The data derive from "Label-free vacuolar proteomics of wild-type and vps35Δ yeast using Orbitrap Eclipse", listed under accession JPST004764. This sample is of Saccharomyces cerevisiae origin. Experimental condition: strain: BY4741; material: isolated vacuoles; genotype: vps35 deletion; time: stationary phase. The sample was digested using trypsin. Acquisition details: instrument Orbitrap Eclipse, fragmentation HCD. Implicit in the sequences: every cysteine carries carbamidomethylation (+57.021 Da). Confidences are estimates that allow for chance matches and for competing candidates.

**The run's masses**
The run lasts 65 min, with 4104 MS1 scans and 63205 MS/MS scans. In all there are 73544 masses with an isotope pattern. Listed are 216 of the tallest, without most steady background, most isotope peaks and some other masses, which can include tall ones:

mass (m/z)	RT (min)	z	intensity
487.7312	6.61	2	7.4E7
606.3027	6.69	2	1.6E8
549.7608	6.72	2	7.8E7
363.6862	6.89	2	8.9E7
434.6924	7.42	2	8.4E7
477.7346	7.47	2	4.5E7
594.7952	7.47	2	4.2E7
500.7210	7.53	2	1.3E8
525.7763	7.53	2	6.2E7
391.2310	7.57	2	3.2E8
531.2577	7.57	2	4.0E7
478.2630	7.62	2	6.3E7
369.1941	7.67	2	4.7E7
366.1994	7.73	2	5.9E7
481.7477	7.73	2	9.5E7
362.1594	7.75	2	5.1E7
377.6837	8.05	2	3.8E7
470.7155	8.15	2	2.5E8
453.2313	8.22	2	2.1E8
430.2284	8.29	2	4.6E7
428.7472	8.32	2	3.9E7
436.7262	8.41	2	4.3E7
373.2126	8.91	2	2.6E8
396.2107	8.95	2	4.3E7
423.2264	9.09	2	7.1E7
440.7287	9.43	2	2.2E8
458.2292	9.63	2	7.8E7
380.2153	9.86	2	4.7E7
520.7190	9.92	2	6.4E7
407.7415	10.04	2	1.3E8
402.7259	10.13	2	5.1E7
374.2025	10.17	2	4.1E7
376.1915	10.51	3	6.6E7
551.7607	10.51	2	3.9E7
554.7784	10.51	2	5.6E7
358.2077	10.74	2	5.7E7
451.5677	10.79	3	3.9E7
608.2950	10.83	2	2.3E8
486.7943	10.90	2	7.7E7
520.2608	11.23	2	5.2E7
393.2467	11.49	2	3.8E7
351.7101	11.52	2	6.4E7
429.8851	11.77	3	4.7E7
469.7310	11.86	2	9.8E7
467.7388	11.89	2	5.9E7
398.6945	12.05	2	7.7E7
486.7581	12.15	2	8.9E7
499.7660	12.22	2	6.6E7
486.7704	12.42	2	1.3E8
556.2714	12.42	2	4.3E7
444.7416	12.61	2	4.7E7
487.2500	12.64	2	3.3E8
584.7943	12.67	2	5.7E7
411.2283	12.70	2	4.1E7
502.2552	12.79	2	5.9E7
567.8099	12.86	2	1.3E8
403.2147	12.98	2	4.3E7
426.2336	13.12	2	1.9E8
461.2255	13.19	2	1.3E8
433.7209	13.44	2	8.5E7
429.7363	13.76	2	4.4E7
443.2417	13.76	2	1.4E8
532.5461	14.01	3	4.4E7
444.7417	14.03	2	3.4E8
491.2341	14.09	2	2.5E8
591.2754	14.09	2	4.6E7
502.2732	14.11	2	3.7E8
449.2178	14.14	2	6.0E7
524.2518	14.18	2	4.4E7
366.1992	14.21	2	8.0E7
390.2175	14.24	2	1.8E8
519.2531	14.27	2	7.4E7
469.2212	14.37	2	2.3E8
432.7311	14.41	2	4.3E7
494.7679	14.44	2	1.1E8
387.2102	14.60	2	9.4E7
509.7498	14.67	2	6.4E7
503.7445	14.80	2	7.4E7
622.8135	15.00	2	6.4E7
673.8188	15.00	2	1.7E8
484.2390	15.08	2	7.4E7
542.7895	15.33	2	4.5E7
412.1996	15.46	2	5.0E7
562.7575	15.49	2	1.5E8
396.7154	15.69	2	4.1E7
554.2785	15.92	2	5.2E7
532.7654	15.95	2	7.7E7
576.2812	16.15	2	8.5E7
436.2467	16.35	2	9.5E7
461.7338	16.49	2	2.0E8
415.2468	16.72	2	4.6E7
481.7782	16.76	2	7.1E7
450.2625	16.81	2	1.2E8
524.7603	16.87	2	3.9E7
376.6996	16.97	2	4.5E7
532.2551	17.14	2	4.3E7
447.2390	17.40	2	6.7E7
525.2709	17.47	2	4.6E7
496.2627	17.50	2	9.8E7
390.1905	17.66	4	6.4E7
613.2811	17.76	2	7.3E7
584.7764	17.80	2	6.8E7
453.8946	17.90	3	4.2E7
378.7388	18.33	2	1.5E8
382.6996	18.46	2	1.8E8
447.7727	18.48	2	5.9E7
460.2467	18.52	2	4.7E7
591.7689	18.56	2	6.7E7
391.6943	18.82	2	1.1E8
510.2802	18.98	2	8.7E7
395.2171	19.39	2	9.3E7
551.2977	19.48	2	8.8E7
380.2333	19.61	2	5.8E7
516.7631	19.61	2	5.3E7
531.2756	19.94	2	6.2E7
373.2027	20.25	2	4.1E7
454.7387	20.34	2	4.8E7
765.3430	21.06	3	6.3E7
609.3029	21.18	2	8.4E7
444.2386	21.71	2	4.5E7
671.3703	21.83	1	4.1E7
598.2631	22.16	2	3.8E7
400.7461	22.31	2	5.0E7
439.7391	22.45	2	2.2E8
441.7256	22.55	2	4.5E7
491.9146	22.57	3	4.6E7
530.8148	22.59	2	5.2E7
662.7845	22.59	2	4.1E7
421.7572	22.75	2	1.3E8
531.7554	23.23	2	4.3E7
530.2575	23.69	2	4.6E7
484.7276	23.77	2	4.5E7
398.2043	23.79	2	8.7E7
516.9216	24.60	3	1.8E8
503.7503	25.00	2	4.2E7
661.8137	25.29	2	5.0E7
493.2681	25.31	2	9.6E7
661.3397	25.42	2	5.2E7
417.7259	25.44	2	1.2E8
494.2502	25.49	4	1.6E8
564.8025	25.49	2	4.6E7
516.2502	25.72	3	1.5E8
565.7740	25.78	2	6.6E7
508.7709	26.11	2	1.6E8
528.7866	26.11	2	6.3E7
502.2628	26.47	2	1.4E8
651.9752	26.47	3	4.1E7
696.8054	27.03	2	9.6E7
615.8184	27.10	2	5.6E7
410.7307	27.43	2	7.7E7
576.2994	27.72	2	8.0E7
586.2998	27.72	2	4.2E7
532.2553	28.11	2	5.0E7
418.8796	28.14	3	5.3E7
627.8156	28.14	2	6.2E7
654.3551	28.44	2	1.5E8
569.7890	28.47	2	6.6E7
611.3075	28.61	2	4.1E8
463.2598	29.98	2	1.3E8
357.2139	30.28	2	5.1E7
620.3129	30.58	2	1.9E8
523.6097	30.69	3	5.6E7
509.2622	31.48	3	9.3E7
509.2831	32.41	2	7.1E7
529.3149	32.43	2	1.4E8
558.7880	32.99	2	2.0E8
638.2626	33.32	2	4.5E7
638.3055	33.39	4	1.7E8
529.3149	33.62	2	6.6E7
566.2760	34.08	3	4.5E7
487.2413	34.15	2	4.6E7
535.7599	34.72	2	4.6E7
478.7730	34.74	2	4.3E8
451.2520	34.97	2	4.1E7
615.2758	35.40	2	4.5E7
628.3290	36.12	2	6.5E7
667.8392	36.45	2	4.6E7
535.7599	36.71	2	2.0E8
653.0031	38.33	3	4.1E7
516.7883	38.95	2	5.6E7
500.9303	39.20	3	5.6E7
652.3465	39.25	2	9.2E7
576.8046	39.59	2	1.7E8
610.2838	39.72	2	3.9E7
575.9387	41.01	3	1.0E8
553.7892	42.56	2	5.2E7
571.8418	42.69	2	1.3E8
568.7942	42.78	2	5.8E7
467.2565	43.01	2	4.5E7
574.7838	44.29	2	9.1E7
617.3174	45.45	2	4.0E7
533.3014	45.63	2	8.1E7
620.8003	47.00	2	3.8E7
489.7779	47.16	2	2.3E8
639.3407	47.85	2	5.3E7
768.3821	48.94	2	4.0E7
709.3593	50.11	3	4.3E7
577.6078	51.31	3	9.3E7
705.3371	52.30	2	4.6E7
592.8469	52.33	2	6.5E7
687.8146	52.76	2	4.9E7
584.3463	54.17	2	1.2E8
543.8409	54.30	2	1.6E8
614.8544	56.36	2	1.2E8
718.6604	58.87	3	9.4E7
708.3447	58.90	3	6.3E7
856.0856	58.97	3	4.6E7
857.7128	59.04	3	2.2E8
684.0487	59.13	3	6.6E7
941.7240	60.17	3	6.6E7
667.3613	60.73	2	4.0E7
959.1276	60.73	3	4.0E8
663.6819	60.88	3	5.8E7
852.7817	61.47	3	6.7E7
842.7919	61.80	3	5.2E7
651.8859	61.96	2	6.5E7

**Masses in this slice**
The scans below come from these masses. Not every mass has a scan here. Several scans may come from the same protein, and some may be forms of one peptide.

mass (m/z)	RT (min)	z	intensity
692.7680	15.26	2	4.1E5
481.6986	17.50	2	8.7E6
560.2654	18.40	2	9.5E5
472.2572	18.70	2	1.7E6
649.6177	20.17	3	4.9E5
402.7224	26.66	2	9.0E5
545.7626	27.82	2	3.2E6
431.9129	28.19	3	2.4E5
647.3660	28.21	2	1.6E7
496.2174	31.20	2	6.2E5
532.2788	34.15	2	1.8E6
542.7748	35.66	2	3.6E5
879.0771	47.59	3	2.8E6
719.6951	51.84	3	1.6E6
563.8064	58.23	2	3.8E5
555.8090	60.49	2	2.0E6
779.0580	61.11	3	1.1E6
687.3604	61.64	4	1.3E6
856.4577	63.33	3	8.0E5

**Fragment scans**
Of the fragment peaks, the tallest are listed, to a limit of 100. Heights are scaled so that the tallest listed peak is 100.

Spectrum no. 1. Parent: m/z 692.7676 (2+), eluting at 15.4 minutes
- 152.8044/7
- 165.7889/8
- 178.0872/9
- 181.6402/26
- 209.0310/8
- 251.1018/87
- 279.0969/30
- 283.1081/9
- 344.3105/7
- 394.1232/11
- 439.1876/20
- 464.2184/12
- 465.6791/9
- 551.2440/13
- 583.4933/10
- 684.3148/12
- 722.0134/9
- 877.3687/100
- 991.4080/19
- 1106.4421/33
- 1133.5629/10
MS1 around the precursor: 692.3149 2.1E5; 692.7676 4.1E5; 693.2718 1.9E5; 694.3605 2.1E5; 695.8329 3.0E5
Leading candidate: DYDNPNDSGMEK
ID confidence: probable, 90%
Alternatives: none found
Labelled peaks: a2 = 251.1018, b2 = 279.0969, b3 = 394.1232, y8^2 = 439.1876, y4 = 464.2184, y5 = 551.2440, y8 = 877.3687, y9 = 991.4080, y10 = 1106.4421

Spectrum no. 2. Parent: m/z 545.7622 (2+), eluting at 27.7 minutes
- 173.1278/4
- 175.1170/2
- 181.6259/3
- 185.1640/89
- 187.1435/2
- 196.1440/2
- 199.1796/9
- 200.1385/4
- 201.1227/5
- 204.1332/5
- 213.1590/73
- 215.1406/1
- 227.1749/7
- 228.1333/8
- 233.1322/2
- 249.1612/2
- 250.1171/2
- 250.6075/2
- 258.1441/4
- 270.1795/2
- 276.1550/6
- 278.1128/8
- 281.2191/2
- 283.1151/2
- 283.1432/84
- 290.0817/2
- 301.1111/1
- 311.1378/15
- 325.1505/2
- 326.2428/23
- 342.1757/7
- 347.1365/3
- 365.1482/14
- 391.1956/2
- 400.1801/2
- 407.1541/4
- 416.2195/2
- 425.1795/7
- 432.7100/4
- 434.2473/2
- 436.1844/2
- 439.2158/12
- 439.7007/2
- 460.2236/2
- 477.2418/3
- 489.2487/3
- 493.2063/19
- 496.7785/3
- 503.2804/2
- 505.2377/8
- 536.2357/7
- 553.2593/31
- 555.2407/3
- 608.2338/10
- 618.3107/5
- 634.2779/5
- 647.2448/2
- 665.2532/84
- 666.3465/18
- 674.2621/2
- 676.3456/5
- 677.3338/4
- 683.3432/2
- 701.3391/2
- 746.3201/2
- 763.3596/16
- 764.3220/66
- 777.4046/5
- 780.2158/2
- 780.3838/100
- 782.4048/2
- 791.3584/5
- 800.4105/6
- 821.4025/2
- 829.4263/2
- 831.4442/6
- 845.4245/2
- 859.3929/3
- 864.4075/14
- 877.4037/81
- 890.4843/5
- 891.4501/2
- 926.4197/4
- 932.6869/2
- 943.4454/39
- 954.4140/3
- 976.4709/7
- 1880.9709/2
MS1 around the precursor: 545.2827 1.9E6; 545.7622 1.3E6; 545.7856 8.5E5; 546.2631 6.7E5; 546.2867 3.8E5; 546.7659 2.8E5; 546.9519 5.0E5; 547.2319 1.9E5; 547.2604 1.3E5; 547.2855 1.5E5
Leading candidate: FYNINYEK
ID confidence: confident, 99%
Alternatives: none found
Labelled peaks: y2-18 = 258.1441, y2 = 276.1550, a2 = 283.1432, b2 = 311.1378, NIN internal = 342.1757, YNI internal = 391.1956, NYE internal = 407.1541, b3 = 425.1795, y3 = 439.2158, YNIN internal = 505.2377, y4-17 = 536.2357, y4 = 553.2593, y5 = 666.3465, y6-17 = 763.3596, y6 = 780.3838, y7 = 943.4454

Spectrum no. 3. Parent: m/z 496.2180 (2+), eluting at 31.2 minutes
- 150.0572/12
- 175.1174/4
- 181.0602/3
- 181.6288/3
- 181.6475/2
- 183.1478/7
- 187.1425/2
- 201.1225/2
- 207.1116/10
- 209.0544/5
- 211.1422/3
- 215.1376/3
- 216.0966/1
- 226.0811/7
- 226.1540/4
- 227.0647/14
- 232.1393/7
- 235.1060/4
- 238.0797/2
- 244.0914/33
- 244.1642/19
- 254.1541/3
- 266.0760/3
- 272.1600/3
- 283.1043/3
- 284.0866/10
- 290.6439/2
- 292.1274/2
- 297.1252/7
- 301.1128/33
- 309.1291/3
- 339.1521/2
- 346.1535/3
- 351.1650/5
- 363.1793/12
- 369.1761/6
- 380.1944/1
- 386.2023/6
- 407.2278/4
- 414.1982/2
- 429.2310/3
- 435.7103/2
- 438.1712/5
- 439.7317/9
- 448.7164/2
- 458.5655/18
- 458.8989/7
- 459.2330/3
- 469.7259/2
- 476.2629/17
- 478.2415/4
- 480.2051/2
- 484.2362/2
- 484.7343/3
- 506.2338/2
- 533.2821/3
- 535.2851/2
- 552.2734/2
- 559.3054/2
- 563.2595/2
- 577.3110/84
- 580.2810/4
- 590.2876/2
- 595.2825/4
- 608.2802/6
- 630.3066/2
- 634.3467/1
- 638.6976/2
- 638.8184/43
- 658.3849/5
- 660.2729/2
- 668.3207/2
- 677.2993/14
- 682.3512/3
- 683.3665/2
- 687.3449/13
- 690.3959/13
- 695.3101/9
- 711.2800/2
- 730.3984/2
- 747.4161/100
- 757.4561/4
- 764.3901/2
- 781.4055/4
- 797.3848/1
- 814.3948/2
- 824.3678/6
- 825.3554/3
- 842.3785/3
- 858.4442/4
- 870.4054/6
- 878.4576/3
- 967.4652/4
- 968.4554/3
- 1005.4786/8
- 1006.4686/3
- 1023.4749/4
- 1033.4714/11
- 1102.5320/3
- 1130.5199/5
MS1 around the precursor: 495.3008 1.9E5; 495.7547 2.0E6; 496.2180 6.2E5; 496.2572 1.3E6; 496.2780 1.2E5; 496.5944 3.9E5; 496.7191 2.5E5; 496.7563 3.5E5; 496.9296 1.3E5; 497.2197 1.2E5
Leading candidate: NGHEGISFM
ID confidence: likely, 70%
Alternatives: none found
Labelled peaks: y1 = 150.0572, y2 = 297.1252, b3 = 309.1291, b7-18^2 = 339.1521, b4 = 438.1712, a6 = 580.2810, b6 = 608.2802, b7-18 = 677.2993, b7 = 695.3101, b8-18 = 824.3678, b8-17 = 825.3554, b8 = 842.3785

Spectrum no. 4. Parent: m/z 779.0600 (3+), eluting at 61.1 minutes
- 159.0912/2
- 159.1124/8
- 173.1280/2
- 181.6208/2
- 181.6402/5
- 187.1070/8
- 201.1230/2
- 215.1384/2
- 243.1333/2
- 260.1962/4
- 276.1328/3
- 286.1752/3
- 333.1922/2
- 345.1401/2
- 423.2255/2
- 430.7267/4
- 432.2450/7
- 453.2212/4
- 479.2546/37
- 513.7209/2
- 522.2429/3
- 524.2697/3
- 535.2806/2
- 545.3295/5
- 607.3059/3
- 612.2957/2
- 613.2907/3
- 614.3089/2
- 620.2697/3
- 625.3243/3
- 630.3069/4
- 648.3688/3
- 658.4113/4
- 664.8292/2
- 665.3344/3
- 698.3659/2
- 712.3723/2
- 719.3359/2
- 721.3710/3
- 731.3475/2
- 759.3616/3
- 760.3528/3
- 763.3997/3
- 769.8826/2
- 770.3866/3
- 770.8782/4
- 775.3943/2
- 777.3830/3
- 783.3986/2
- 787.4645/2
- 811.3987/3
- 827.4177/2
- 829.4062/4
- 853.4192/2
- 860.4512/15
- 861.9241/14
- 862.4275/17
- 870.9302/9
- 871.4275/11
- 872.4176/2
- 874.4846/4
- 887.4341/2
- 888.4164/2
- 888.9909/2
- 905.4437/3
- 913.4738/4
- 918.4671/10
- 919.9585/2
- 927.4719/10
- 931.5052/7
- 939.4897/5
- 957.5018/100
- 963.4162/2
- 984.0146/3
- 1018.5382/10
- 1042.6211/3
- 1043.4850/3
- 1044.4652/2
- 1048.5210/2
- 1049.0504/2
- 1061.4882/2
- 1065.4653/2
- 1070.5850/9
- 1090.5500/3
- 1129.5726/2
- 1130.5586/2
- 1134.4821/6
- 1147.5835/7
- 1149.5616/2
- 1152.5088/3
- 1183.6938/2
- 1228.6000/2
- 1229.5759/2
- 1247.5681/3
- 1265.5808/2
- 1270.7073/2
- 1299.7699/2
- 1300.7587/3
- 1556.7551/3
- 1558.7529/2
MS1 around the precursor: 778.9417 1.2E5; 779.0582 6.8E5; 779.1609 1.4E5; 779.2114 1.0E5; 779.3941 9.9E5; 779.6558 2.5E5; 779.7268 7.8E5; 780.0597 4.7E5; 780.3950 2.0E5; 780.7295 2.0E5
Leading candidate: SVVTNEFQCSLIPPDLTTWK
ID confidence: confident, 99%
Alternatives: none found
Labelled peaks: W immonium = 159.0912, a2 = 159.1124, VT-28 internal = 173.1280, b2 = 187.1070, VT internal = 201.1230, LT internal = 215.1384, FQ internal = 276.1328, b3 = 286.1752, y2 = 333.1922, TNE internal = 345.1401, IPPD internal = 423.2255, y7^2 = 430.7267, y8^2 = 479.2546, PPDLT internal = 524.2697, y4 = 535.2806, b6-18 = 612.2957, b6-17 = 613.2907, b6 = 630.3069, y5 = 648.3688, b7-18 = 759.3616, b7-17 = 760.3528, y6 = 763.3997, b7 = 777.3830, y7 = 860.4512, b8-18 = 887.4341, b8-17 = 888.4164, b8 = 905.4437, y8-18 = 939.4897, y8 = 957.5018, b9 = 1065.4653, y9 = 1070.5850, b10-18 = 1134.4821, b10 = 1152.5088, b11-18 = 1247.5681, b11 = 1265.5808, y11 = 1270.7073

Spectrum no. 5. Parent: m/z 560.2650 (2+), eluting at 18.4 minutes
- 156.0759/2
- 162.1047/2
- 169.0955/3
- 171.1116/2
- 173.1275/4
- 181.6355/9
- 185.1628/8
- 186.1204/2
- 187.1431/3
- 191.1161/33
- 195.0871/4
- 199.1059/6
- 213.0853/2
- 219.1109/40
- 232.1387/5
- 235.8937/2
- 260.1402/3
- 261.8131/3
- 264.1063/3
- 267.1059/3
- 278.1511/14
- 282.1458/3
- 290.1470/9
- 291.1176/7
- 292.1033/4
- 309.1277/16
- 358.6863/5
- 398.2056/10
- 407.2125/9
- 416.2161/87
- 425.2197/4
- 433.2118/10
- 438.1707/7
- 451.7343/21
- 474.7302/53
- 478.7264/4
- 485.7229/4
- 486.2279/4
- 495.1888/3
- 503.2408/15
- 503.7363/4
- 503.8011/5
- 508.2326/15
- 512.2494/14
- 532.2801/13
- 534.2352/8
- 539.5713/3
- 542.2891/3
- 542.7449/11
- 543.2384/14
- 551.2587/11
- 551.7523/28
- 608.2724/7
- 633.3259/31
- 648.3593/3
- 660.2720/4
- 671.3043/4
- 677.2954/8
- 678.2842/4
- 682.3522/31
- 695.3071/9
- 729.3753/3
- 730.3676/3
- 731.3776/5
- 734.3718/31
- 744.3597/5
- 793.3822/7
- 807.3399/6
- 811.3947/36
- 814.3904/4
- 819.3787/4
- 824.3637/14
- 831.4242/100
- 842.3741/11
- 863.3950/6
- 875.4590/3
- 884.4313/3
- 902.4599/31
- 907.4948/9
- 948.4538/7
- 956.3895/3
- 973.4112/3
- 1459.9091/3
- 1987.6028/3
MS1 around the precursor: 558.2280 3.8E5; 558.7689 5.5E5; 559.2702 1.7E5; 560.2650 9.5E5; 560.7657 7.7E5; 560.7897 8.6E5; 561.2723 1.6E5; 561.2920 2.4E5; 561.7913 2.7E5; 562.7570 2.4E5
Leading candidate: NGHEGISFMK
ID confidence: confident, 99%
Alternatives: none found
Labelled peaks: y2-18 = 260.1402, y2 = 278.1511, b3-18 = 291.1176, b3-17 = 292.1033, b3 = 309.1277, y3 = 425.2197, b4 = 438.1707, y8^2 = 474.7302, b5 = 495.1888, y9^2 = 503.2408, y4 = 512.2494, p-18^2 = 551.2587, p-17^2 = 551.7523, b6 = 608.2724, b7-18 = 677.2954, b7-17 = 678.2842, y6 = 682.3522, b7 = 695.3071, y7-18 = 793.3822, y7 = 811.3947, b8-18 = 824.3637, b8 = 842.3741, y8 = 948.4538, b9-17 = 956.3895, b9 = 973.4112
Further peaks fit a co-eluting peptide: AFAPTTVNSGR/2 at m/z 560.79, with b2 = 219.1109, y2 = 232.1387, b3 = 290.1470, y4 = 433.2118, y5 = 532.2801, y6 = 633.3259, y7 = 734.3718, y8 = 831.4242, y9 = 902.4599

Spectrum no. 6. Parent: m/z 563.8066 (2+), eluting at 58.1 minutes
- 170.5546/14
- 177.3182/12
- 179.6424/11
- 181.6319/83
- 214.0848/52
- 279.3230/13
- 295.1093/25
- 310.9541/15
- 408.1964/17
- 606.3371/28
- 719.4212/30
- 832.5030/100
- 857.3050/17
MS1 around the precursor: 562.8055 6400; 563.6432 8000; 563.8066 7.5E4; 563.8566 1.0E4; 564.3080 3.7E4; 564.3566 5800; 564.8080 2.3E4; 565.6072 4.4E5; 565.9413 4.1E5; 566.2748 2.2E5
Leading candidate: FM(+15.99)LLNIGFR
ID confidence: probable, 90%
Alternatives: none found
Labelled peaks: b2 = 295.1093, b3 = 408.1964, y5 = 606.3371, y6 = 719.4212, y7 = 832.5030

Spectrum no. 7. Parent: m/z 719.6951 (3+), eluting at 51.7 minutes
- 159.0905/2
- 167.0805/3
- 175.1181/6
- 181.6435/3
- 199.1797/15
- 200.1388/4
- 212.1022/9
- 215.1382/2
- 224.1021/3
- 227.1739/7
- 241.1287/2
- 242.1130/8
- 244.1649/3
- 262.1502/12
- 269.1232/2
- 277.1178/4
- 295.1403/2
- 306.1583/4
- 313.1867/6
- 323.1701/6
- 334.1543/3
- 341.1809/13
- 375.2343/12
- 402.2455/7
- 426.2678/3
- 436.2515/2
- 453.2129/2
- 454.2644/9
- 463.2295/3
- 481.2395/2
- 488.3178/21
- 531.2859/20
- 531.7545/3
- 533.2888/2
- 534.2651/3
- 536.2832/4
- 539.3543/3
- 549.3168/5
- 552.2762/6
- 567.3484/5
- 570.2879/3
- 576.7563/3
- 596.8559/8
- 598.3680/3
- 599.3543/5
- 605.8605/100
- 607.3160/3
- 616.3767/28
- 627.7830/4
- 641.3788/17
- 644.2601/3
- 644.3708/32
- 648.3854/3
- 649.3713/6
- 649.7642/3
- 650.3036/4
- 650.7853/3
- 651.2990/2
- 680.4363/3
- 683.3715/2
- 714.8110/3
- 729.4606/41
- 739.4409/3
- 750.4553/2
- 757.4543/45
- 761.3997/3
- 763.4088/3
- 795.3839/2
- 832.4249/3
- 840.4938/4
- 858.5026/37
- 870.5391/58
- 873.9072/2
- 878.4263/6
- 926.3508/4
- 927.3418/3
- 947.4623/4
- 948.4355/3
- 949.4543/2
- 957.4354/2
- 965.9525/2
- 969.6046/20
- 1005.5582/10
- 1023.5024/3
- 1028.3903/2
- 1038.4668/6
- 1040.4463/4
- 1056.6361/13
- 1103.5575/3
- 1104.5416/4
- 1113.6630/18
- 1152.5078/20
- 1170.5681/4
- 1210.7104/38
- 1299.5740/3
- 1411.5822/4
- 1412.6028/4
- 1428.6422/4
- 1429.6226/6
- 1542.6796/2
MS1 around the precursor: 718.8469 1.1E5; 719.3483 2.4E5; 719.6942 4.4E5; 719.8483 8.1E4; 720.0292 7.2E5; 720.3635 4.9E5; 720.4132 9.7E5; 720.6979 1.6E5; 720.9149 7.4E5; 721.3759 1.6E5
Leading candidate: IINAHVDDCNFELQLLSR
ID confidence: confident, 99%
Alternatives: none found
Labelled peaks: y1 = 175.1181, a2 = 199.1797, b2 = 227.1739, y2 = 262.1502, y3 = 375.2343, y4 = 488.3178, b5 = 549.3168, b10^2 = 576.7563, y5-18 = 598.3680, y5-17 = 599.3543, y5 = 616.3767, b6 = 648.3854, b12^2 = 714.8110, y6 = 729.4606, b7 = 763.4088, y7-18 = 840.4938, y7 = 858.5026, b8 = 878.4263, y16-17^2 = 957.4354, y16^2 = 965.9525, y8 = 1005.5582, b9 = 1038.4668, b10 = 1152.5078, b11 = 1299.5740, b12-17 = 1411.5822

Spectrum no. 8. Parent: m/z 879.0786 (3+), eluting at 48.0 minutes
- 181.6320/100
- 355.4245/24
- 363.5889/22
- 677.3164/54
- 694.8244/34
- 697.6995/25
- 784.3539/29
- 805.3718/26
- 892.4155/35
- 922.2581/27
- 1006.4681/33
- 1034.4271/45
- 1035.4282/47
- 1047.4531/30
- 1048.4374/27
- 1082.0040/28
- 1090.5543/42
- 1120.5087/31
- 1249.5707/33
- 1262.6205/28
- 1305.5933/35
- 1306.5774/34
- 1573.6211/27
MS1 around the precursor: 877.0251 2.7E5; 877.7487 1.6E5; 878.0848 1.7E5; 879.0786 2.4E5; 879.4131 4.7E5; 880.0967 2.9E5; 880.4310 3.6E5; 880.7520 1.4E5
Leading candidate: DRLEEEFDLTGPINNSQGSVDSGR
ID confidence: probable, 90%
Alternatives: none found
Labelled peaks: y7 = 677.3164, y8 = 805.3718, y9 = 892.4155, y10 = 1006.4681, b8 = 1034.4271, b8+i = 1035.4282, y11 = 1120.5087, b11 = 1305.5933

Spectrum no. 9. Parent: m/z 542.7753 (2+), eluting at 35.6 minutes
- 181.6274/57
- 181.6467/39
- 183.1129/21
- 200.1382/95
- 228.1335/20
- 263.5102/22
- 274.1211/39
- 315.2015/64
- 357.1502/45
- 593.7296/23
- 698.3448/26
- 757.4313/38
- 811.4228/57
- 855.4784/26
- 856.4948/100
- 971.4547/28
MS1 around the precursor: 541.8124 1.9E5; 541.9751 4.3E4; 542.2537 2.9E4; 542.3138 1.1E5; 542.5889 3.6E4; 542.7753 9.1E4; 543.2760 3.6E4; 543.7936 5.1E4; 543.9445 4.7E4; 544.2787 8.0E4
Leading candidate: ICLELVHSN
ID confidence: confident, 99%
Alternatives: none found
Labelled peaks: b2 = 274.1211, y3 = 357.1502, y6 = 698.3448, y7 = 811.4228, y8 = 971.4547

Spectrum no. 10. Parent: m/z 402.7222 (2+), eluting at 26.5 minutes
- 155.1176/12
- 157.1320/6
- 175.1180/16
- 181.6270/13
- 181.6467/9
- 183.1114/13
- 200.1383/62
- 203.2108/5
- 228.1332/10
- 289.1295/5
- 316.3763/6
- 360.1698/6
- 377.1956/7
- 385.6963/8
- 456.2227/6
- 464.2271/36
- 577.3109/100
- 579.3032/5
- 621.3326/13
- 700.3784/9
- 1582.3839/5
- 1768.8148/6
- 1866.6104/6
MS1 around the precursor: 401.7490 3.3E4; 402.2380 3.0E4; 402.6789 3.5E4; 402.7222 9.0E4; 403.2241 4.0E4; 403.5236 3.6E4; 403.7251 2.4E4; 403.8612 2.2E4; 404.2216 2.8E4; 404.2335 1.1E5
Leading candidate: NILSAMR
ID confidence: probable, 85%
Alternatives: none found
Labelled peaks: y1 = 175.1180, a2 = 200.1383, b2 = 228.1332, y2-17 = 289.1295, y3-17 = 360.1698, y3 = 377.1956, y4 = 464.2271, y5 = 577.3109

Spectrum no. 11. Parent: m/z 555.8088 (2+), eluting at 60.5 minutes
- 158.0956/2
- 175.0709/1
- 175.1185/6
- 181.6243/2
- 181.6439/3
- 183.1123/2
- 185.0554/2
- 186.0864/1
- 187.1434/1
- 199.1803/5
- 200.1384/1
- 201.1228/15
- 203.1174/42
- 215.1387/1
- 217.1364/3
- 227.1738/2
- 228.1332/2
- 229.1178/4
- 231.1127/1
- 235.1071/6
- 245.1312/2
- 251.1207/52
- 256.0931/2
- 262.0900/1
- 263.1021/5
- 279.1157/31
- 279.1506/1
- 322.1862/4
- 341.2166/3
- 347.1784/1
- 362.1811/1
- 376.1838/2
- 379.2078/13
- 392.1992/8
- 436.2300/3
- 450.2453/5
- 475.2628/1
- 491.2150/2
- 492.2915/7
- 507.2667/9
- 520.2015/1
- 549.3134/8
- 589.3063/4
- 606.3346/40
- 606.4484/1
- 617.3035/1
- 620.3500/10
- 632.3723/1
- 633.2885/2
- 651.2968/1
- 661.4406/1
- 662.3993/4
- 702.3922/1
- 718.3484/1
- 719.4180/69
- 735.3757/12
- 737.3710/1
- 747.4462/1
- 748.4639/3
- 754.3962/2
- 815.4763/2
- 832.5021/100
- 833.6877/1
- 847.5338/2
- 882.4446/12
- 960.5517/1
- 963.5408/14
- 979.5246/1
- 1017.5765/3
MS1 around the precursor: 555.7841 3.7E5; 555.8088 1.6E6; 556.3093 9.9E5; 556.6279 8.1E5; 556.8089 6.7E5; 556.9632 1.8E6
Against scan 6, this peptide measures about 16.00 Da lighter. Recurring here: that scan's y5, y6 and y7. Moved by the same mass: scan 6's b2 to 279.1157, b3 to 392.1992.
Leading candidate: FMLLNIGFR
ID confidence: confident, 99%
Alternatives: none found
Labelled peaks: y1 = 175.1185, LL-28 internal = 199.1803, LN-28 internal = 200.1384, ML-28 internal = 217.1364, LL internal = 227.1738, LN internal = 228.1332, ML internal = 245.1312, a2 = 251.1207, b2 = 279.1157, y2 = 322.1862, LLN internal = 341.2166, y3-17 = 362.1811, y3 = 379.2078, b3 = 392.1992, y4-17 = 475.2628, y4 = 492.2915, y5-17 = 589.3063, y5 = 606.3346, y6-17 = 702.3922, y6 = 719.4180, y7-17 = 815.4763, y7 = 832.5021, y8 = 963.5408

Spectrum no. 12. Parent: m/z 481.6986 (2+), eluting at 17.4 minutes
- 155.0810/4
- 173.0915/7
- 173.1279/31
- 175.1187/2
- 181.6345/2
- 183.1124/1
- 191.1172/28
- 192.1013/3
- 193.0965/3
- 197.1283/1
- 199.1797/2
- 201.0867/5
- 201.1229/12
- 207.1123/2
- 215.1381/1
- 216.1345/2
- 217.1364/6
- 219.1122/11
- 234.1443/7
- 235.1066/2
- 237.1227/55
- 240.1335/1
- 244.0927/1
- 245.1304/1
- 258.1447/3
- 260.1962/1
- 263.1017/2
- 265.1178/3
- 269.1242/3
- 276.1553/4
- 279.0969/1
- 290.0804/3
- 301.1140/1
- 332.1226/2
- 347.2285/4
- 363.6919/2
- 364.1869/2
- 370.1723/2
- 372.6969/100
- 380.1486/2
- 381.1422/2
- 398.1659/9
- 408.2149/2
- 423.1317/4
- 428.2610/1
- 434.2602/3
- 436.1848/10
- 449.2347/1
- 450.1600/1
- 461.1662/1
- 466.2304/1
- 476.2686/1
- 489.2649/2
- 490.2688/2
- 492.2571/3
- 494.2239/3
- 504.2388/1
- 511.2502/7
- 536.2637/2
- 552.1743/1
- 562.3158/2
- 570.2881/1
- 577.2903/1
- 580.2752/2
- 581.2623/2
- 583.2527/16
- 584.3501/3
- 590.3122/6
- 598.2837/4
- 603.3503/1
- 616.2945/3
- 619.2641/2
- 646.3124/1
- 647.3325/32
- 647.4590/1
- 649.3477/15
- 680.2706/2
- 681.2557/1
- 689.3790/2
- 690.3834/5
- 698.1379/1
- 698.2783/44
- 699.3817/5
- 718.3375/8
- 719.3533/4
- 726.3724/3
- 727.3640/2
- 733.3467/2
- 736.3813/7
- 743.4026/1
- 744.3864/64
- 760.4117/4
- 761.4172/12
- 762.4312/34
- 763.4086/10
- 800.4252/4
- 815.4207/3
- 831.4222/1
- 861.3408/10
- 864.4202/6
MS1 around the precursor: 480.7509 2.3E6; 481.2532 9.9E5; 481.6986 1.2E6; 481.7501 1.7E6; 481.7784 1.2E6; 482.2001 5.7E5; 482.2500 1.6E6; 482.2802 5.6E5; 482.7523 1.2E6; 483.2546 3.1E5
Leading candidate: TYDFCEK
ID confidence: likely, 75%
Alternatives: none found
Labelled peaks: a2 = 237.1227, y2-18 = 258.1447, b2 = 265.1178, y2 = 276.1553, b3 = 380.1486, DFC internal = 423.1317, y3 = 436.1848, DFCE internal = 552.1743, y4 = 583.2527, y5-18 = 680.2706, y5-17 = 681.2557, y5 = 698.2783, y6 = 861.3408
Further peaks fit a co-eluting peptide: FAPGNELSK/2 at m/z 481.75, with b2 = 219.1122, y2 = 234.1443, y3 = 347.2285, y4 = 476.2686, y5 = 590.3122, y6 = 647.3325, y7 = 744.3864, y8 = 815.4207

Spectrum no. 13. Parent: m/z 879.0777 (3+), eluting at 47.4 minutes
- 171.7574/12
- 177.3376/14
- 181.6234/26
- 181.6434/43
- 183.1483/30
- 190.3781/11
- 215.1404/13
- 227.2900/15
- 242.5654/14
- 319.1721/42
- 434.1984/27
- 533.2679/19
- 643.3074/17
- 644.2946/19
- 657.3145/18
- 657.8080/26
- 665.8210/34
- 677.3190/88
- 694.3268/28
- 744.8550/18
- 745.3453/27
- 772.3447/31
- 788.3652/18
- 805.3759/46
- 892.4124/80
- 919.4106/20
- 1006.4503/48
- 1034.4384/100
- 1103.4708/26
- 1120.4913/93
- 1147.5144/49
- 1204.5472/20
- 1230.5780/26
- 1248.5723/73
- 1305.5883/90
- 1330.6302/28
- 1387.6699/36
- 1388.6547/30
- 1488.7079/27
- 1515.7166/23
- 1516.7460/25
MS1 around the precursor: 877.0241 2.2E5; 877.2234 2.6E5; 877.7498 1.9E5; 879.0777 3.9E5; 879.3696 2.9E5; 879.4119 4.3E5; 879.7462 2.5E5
Same precursor as scan 8. The peaks in common include scan 8's b8, b11, y7, y8, y9, y10 and y11.
Leading candidate: DRLEEEFDLTGPINNSQGSVDSGR
ID confidence: confident, 99%
Alternatives: none found
Labelled peaks: LT internal = 215.1404, y3 = 319.1721, y4 = 434.1984, y5 = 533.2679, b5 = 643.3074, b11-18^2 = 644.2946, y13-17^2 = 657.3145, y13^2 = 665.8210, y7 = 677.3190, y14^2 = 694.3268, y15^2 = 744.8550, b6 = 772.3447, y8 = 805.3759, y9 = 892.4124, b7 = 919.4106, y10 = 1006.4503, b8 = 1034.4384, y11-17 = 1103.4708, y11 = 1120.4913, b9 = 1147.5144, b10-18 = 1230.5780, b10 = 1248.5723, b11 = 1305.5883, y13 = 1330.6302, y14 = 1387.6699, y15 = 1488.7079, b13 = 1515.7166

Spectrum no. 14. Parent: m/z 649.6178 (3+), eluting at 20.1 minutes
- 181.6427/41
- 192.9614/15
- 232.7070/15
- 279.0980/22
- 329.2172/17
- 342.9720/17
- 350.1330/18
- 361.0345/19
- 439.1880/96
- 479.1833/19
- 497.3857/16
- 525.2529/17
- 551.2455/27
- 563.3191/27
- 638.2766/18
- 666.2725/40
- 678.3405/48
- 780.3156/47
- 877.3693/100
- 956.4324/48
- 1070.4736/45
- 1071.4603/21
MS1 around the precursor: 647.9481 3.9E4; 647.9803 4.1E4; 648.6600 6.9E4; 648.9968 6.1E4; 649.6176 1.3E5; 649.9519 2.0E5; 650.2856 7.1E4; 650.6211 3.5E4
Against scan 1, this peptide measures about 562.31 Da heavier. Recurring here: that scan's y5, y8 and y8^2. Moved by the same mass: that scan's b3 to 956.4324 (b8 here).
Leading candidate: KVTAYDYDNPNDSGMEK
ID confidence: confident, 99%
Alternatives: none found
Labelled peaks: YD internal = 279.0980, b3 = 329.2172, AYD internal = 350.1330, y8^2 = 439.1880, y5 = 551.2455, b5 = 563.3191, y6 = 666.2725, b6 = 678.3405, y7 = 780.3156, y8 = 877.3693, b8 = 956.4324, b9 = 1070.4736

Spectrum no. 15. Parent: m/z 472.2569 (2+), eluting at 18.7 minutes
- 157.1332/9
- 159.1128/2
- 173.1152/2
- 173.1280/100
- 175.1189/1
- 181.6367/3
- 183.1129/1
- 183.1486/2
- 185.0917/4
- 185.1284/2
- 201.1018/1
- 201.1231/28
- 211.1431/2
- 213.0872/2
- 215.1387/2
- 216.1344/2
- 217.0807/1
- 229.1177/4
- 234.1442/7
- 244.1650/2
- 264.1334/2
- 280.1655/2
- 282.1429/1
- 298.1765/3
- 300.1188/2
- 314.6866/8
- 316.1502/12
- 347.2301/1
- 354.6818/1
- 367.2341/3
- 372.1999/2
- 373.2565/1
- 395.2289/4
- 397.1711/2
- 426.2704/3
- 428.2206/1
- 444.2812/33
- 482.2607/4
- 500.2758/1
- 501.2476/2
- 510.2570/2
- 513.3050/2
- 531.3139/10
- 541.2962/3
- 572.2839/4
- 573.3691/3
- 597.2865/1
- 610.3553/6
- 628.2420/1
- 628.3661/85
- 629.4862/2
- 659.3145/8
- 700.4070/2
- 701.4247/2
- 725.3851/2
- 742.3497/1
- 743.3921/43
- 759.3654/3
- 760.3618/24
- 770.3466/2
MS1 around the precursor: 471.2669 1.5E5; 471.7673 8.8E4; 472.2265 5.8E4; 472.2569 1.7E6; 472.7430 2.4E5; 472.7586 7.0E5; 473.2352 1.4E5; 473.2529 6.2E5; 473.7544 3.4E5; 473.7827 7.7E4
Leading candidate: SLDPSPISK
ID confidence: confident, 99%
Alternatives: none found
Labelled peaks: a2 = 173.1280, b2-18 = 183.1129, PI-28 internal = 183.1486, PS internal = 185.0917, b2 = 201.1231, PI internal = 211.1431, DP internal = 213.0872, y2-18 = 216.1344, LD internal = 229.1177, y2 = 234.1442, PSP-18 internal = 264.1334, SPI-18 internal = 280.1655, PSP internal = 282.1429, SPI internal = 298.1765, DPS internal = 300.1188, y6^2 = 314.6866, b3 = 316.1502, y3 = 347.2301, y7^2 = 372.1999, PSPI internal = 395.2289, DPSP internal = 397.1711, y4-18 = 426.2704, y4 = 444.2812, PSPIS internal = 482.2607, y5-18 = 513.3050, y5 = 531.3139, b6 = 597.2865, y6-18 = 610.3553, y6 = 628.3661, y7-18 = 725.3851, y7 = 743.3921

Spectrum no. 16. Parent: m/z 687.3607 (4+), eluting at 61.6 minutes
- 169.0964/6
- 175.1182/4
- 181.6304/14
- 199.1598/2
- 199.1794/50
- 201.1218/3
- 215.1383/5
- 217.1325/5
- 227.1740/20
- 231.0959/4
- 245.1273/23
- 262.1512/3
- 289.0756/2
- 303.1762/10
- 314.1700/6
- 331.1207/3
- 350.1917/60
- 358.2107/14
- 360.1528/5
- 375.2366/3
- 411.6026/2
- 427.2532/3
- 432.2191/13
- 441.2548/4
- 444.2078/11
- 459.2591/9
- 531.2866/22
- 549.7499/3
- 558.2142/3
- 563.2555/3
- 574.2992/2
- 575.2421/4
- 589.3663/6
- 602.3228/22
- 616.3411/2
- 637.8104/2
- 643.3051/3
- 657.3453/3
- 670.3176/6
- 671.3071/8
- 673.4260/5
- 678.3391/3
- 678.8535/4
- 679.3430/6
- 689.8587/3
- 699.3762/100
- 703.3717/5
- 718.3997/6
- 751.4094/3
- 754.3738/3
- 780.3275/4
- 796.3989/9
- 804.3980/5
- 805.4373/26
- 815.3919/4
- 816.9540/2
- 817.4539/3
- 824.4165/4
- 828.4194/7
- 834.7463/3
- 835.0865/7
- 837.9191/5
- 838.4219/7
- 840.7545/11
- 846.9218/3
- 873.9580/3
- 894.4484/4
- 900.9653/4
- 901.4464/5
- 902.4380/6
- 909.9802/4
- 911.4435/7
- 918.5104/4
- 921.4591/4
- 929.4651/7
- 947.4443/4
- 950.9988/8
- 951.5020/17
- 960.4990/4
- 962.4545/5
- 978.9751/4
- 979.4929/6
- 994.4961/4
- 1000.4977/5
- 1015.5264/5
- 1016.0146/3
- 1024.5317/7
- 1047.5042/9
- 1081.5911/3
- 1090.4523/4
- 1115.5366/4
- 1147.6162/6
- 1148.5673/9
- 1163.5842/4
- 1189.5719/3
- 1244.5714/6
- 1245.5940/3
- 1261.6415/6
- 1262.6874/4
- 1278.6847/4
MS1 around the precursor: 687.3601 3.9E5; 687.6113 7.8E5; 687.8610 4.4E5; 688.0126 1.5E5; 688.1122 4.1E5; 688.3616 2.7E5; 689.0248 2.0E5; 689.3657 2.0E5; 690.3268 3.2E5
Leading candidate: LIVDVLHDLENKLEDATEPAVEQR
ID confidence: confident, 99%
Alternatives: none found
Labelled peaks: PA internal = 169.0964, y1 = 175.1182, a2 = 199.1794, b2 = 227.1740, TE internal = 231.0959, y2 = 303.1762, VDV internal = 314.1700, y6^2 = 350.1917, IVDV internal = 427.2532, y3 = 432.2191, y4 = 531.2866, y10-17^2 = 549.7499, y5 = 602.3228, y6 = 699.3762, y7 = 828.4194, y22^3 = 840.7545, b15^2 = 873.9580, b16-17^2 = 900.9653, y16^2 = 921.4591, y8 = 929.4651, b17-18^2 = 950.9988, b17-18^2+i = 951.5020, y17^2 = 978.9751, y9 = 1000.4977, b18-18^2 = 1015.5264, b18-17^2 = 1016.0146, b18^2 = 1024.5317, y18^2 = 1047.5042, y10 = 1115.5366, y11 = 1244.5714

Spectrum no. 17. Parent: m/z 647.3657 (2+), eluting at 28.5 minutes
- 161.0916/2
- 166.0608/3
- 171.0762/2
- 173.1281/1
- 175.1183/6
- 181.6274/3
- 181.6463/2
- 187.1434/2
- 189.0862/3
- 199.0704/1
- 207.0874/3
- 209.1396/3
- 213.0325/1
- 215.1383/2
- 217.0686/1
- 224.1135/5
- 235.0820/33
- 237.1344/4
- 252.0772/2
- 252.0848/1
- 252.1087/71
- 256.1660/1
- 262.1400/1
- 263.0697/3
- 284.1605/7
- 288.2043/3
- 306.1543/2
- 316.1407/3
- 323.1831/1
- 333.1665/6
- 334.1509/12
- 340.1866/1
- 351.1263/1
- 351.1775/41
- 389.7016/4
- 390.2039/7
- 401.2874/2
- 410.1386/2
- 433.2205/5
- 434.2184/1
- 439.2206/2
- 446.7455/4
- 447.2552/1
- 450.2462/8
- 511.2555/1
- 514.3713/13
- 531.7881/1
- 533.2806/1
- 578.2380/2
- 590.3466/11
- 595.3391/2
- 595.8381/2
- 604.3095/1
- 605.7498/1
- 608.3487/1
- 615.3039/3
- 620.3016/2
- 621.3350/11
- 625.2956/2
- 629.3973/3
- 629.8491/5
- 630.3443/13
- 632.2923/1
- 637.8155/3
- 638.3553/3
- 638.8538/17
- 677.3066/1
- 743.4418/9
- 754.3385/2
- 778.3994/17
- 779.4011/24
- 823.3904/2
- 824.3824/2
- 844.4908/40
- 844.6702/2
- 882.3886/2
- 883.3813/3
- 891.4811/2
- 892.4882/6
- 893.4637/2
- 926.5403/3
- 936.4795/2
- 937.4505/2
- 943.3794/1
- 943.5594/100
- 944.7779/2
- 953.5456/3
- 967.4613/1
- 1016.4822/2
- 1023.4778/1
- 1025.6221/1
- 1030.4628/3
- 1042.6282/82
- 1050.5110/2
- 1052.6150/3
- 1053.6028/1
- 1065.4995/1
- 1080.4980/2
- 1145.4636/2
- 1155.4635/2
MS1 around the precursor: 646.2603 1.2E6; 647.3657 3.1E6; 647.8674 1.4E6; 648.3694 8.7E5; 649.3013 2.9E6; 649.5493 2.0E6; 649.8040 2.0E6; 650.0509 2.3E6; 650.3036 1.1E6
Leading candidate: NHVVTNDLLLR
ID confidence: confident, 99%
Alternatives: none found
Labelled peaks: y1 = 175.1183, HV-28 internal = 209.1396, a2 = 224.1135, b2-17 = 235.0820, HV internal = 237.1344, b2 = 252.1087, y2 = 288.2043, a3 = 323.1831, b3-17 = 334.1509, b3 = 351.1775, y3 = 401.2874, b4-17 = 433.2205, b4 = 450.2462, y4 = 514.3713, b5-18 = 533.2806, y10^2 = 590.3466, y5 = 629.3973, p-18^2 = 638.3553, p-17^2 = 638.8538, y6 = 743.4418, y7 = 844.4908, y8-17 = 926.5403, y8 = 943.5594, y9 = 1042.6282

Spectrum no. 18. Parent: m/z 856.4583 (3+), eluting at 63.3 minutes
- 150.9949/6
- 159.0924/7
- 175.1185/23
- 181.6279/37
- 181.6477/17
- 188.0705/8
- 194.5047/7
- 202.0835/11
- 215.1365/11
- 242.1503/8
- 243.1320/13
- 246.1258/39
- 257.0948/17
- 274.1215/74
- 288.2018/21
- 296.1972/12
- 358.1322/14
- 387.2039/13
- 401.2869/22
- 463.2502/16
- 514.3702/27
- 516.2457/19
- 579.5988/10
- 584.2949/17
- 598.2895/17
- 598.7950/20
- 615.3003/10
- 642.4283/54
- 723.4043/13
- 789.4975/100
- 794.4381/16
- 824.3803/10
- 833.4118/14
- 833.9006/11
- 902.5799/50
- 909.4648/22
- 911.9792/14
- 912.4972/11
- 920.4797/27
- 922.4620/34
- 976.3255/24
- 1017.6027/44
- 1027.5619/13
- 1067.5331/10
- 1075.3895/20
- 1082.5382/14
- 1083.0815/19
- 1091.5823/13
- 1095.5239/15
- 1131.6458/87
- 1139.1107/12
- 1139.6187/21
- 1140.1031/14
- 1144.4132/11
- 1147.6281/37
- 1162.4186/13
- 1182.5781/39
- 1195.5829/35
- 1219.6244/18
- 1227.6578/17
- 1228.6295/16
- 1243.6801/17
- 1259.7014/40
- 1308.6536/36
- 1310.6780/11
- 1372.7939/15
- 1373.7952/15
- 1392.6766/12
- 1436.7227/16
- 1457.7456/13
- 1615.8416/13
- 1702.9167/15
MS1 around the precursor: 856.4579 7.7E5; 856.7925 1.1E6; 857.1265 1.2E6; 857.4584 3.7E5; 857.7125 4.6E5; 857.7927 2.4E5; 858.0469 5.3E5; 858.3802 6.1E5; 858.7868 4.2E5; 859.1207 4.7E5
Leading candidate: ICLELVHSNELQNDLFQLLLR
ID confidence: confident, 99%
Alternatives: none found
Labelled peaks: y1 = 175.1185, SN internal = 202.0835, LE-28 internal = 215.1365, LQ internal = 242.1503, LE internal = 243.1320, a2 = 246.1258, b2 = 274.1215, y2 = 288.2018, QND internal = 358.1322, b3 = 387.2039, y3 = 401.2869, y4 = 514.3702, b4 = 516.2457, b10^2 = 598.2895, b10^2+i = 598.7950, y5 = 642.4283, y6 = 789.4975, b14-18^2 = 824.3803, b14^2 = 833.4118, y7 = 902.5799, y15-17^2 = 911.9792, y15^2 = 920.4797, y8 = 1017.6027, y9 = 1131.6458, y19-17^2 = 1139.1107, y19-17^2+i = 1139.6187, y19^2 = 1147.6281, b10 = 1195.5829, y20^2 = 1227.6578, y10 = 1259.7014, b11 = 1308.6536, y11 = 1372.7939, y11+i = 1373.7952, b12 = 1436.7227, y14 = 1702.9167

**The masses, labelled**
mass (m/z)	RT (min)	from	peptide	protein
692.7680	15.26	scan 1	DYDNPNDSGMEK	VTC5
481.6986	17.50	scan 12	TYDFCEK (uncertain)	VTC5, if the peptide is right
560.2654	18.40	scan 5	NGHEGISFMK	VTC5
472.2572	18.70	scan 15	SLDPSPISK	VTC5
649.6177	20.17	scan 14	KVTAYDYDNPNDSGMEK	VTC5
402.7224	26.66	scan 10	NILSAMR	VTC5
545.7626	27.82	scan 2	FYNINYEK	VTC5
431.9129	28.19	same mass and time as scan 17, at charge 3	NHVVTNDLLLR	VTC5
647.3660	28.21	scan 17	NHVVTNDLLLR	VTC5
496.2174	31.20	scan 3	NGHEGISFM (uncertain)	VTC5, if the peptide is right
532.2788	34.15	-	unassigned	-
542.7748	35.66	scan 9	ICLELVHSN	VTC5
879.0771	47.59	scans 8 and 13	DRLEEEFDLTGPINNSQGSVDSGR	VTC5
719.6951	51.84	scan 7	IINAHVDDCNFELQLLSR	VTC5
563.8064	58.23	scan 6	FM(+15.99)LLNIGFR	VTC5
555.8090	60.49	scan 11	FMLLNIGFR	VTC5
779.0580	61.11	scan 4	SVVTNEFQCSLIPPDLTTWK	VTC5
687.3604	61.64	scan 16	LIVDVLHDLENKLEDATEPAVEQR	VTC5
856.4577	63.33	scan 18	ICLELVHSNELQNDLFQLLLR	VTC5

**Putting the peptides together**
- Scans 1, 2, 4, 5, 6, 7, 8, 9, 10, 11, 13, 14, 15, 16, 17 and 18: 14 peptides of Vacuole transporter chaperone complex subunit 5 (VTC5, P38966). These scans cover residues 17-24, 31-47, 107-124, 169-178, 190-213, 286-294, 404-414, 418-424, 438-446, 529-569 and 591-614 of its 869 residues. Scans 3 and 12 may belong here too.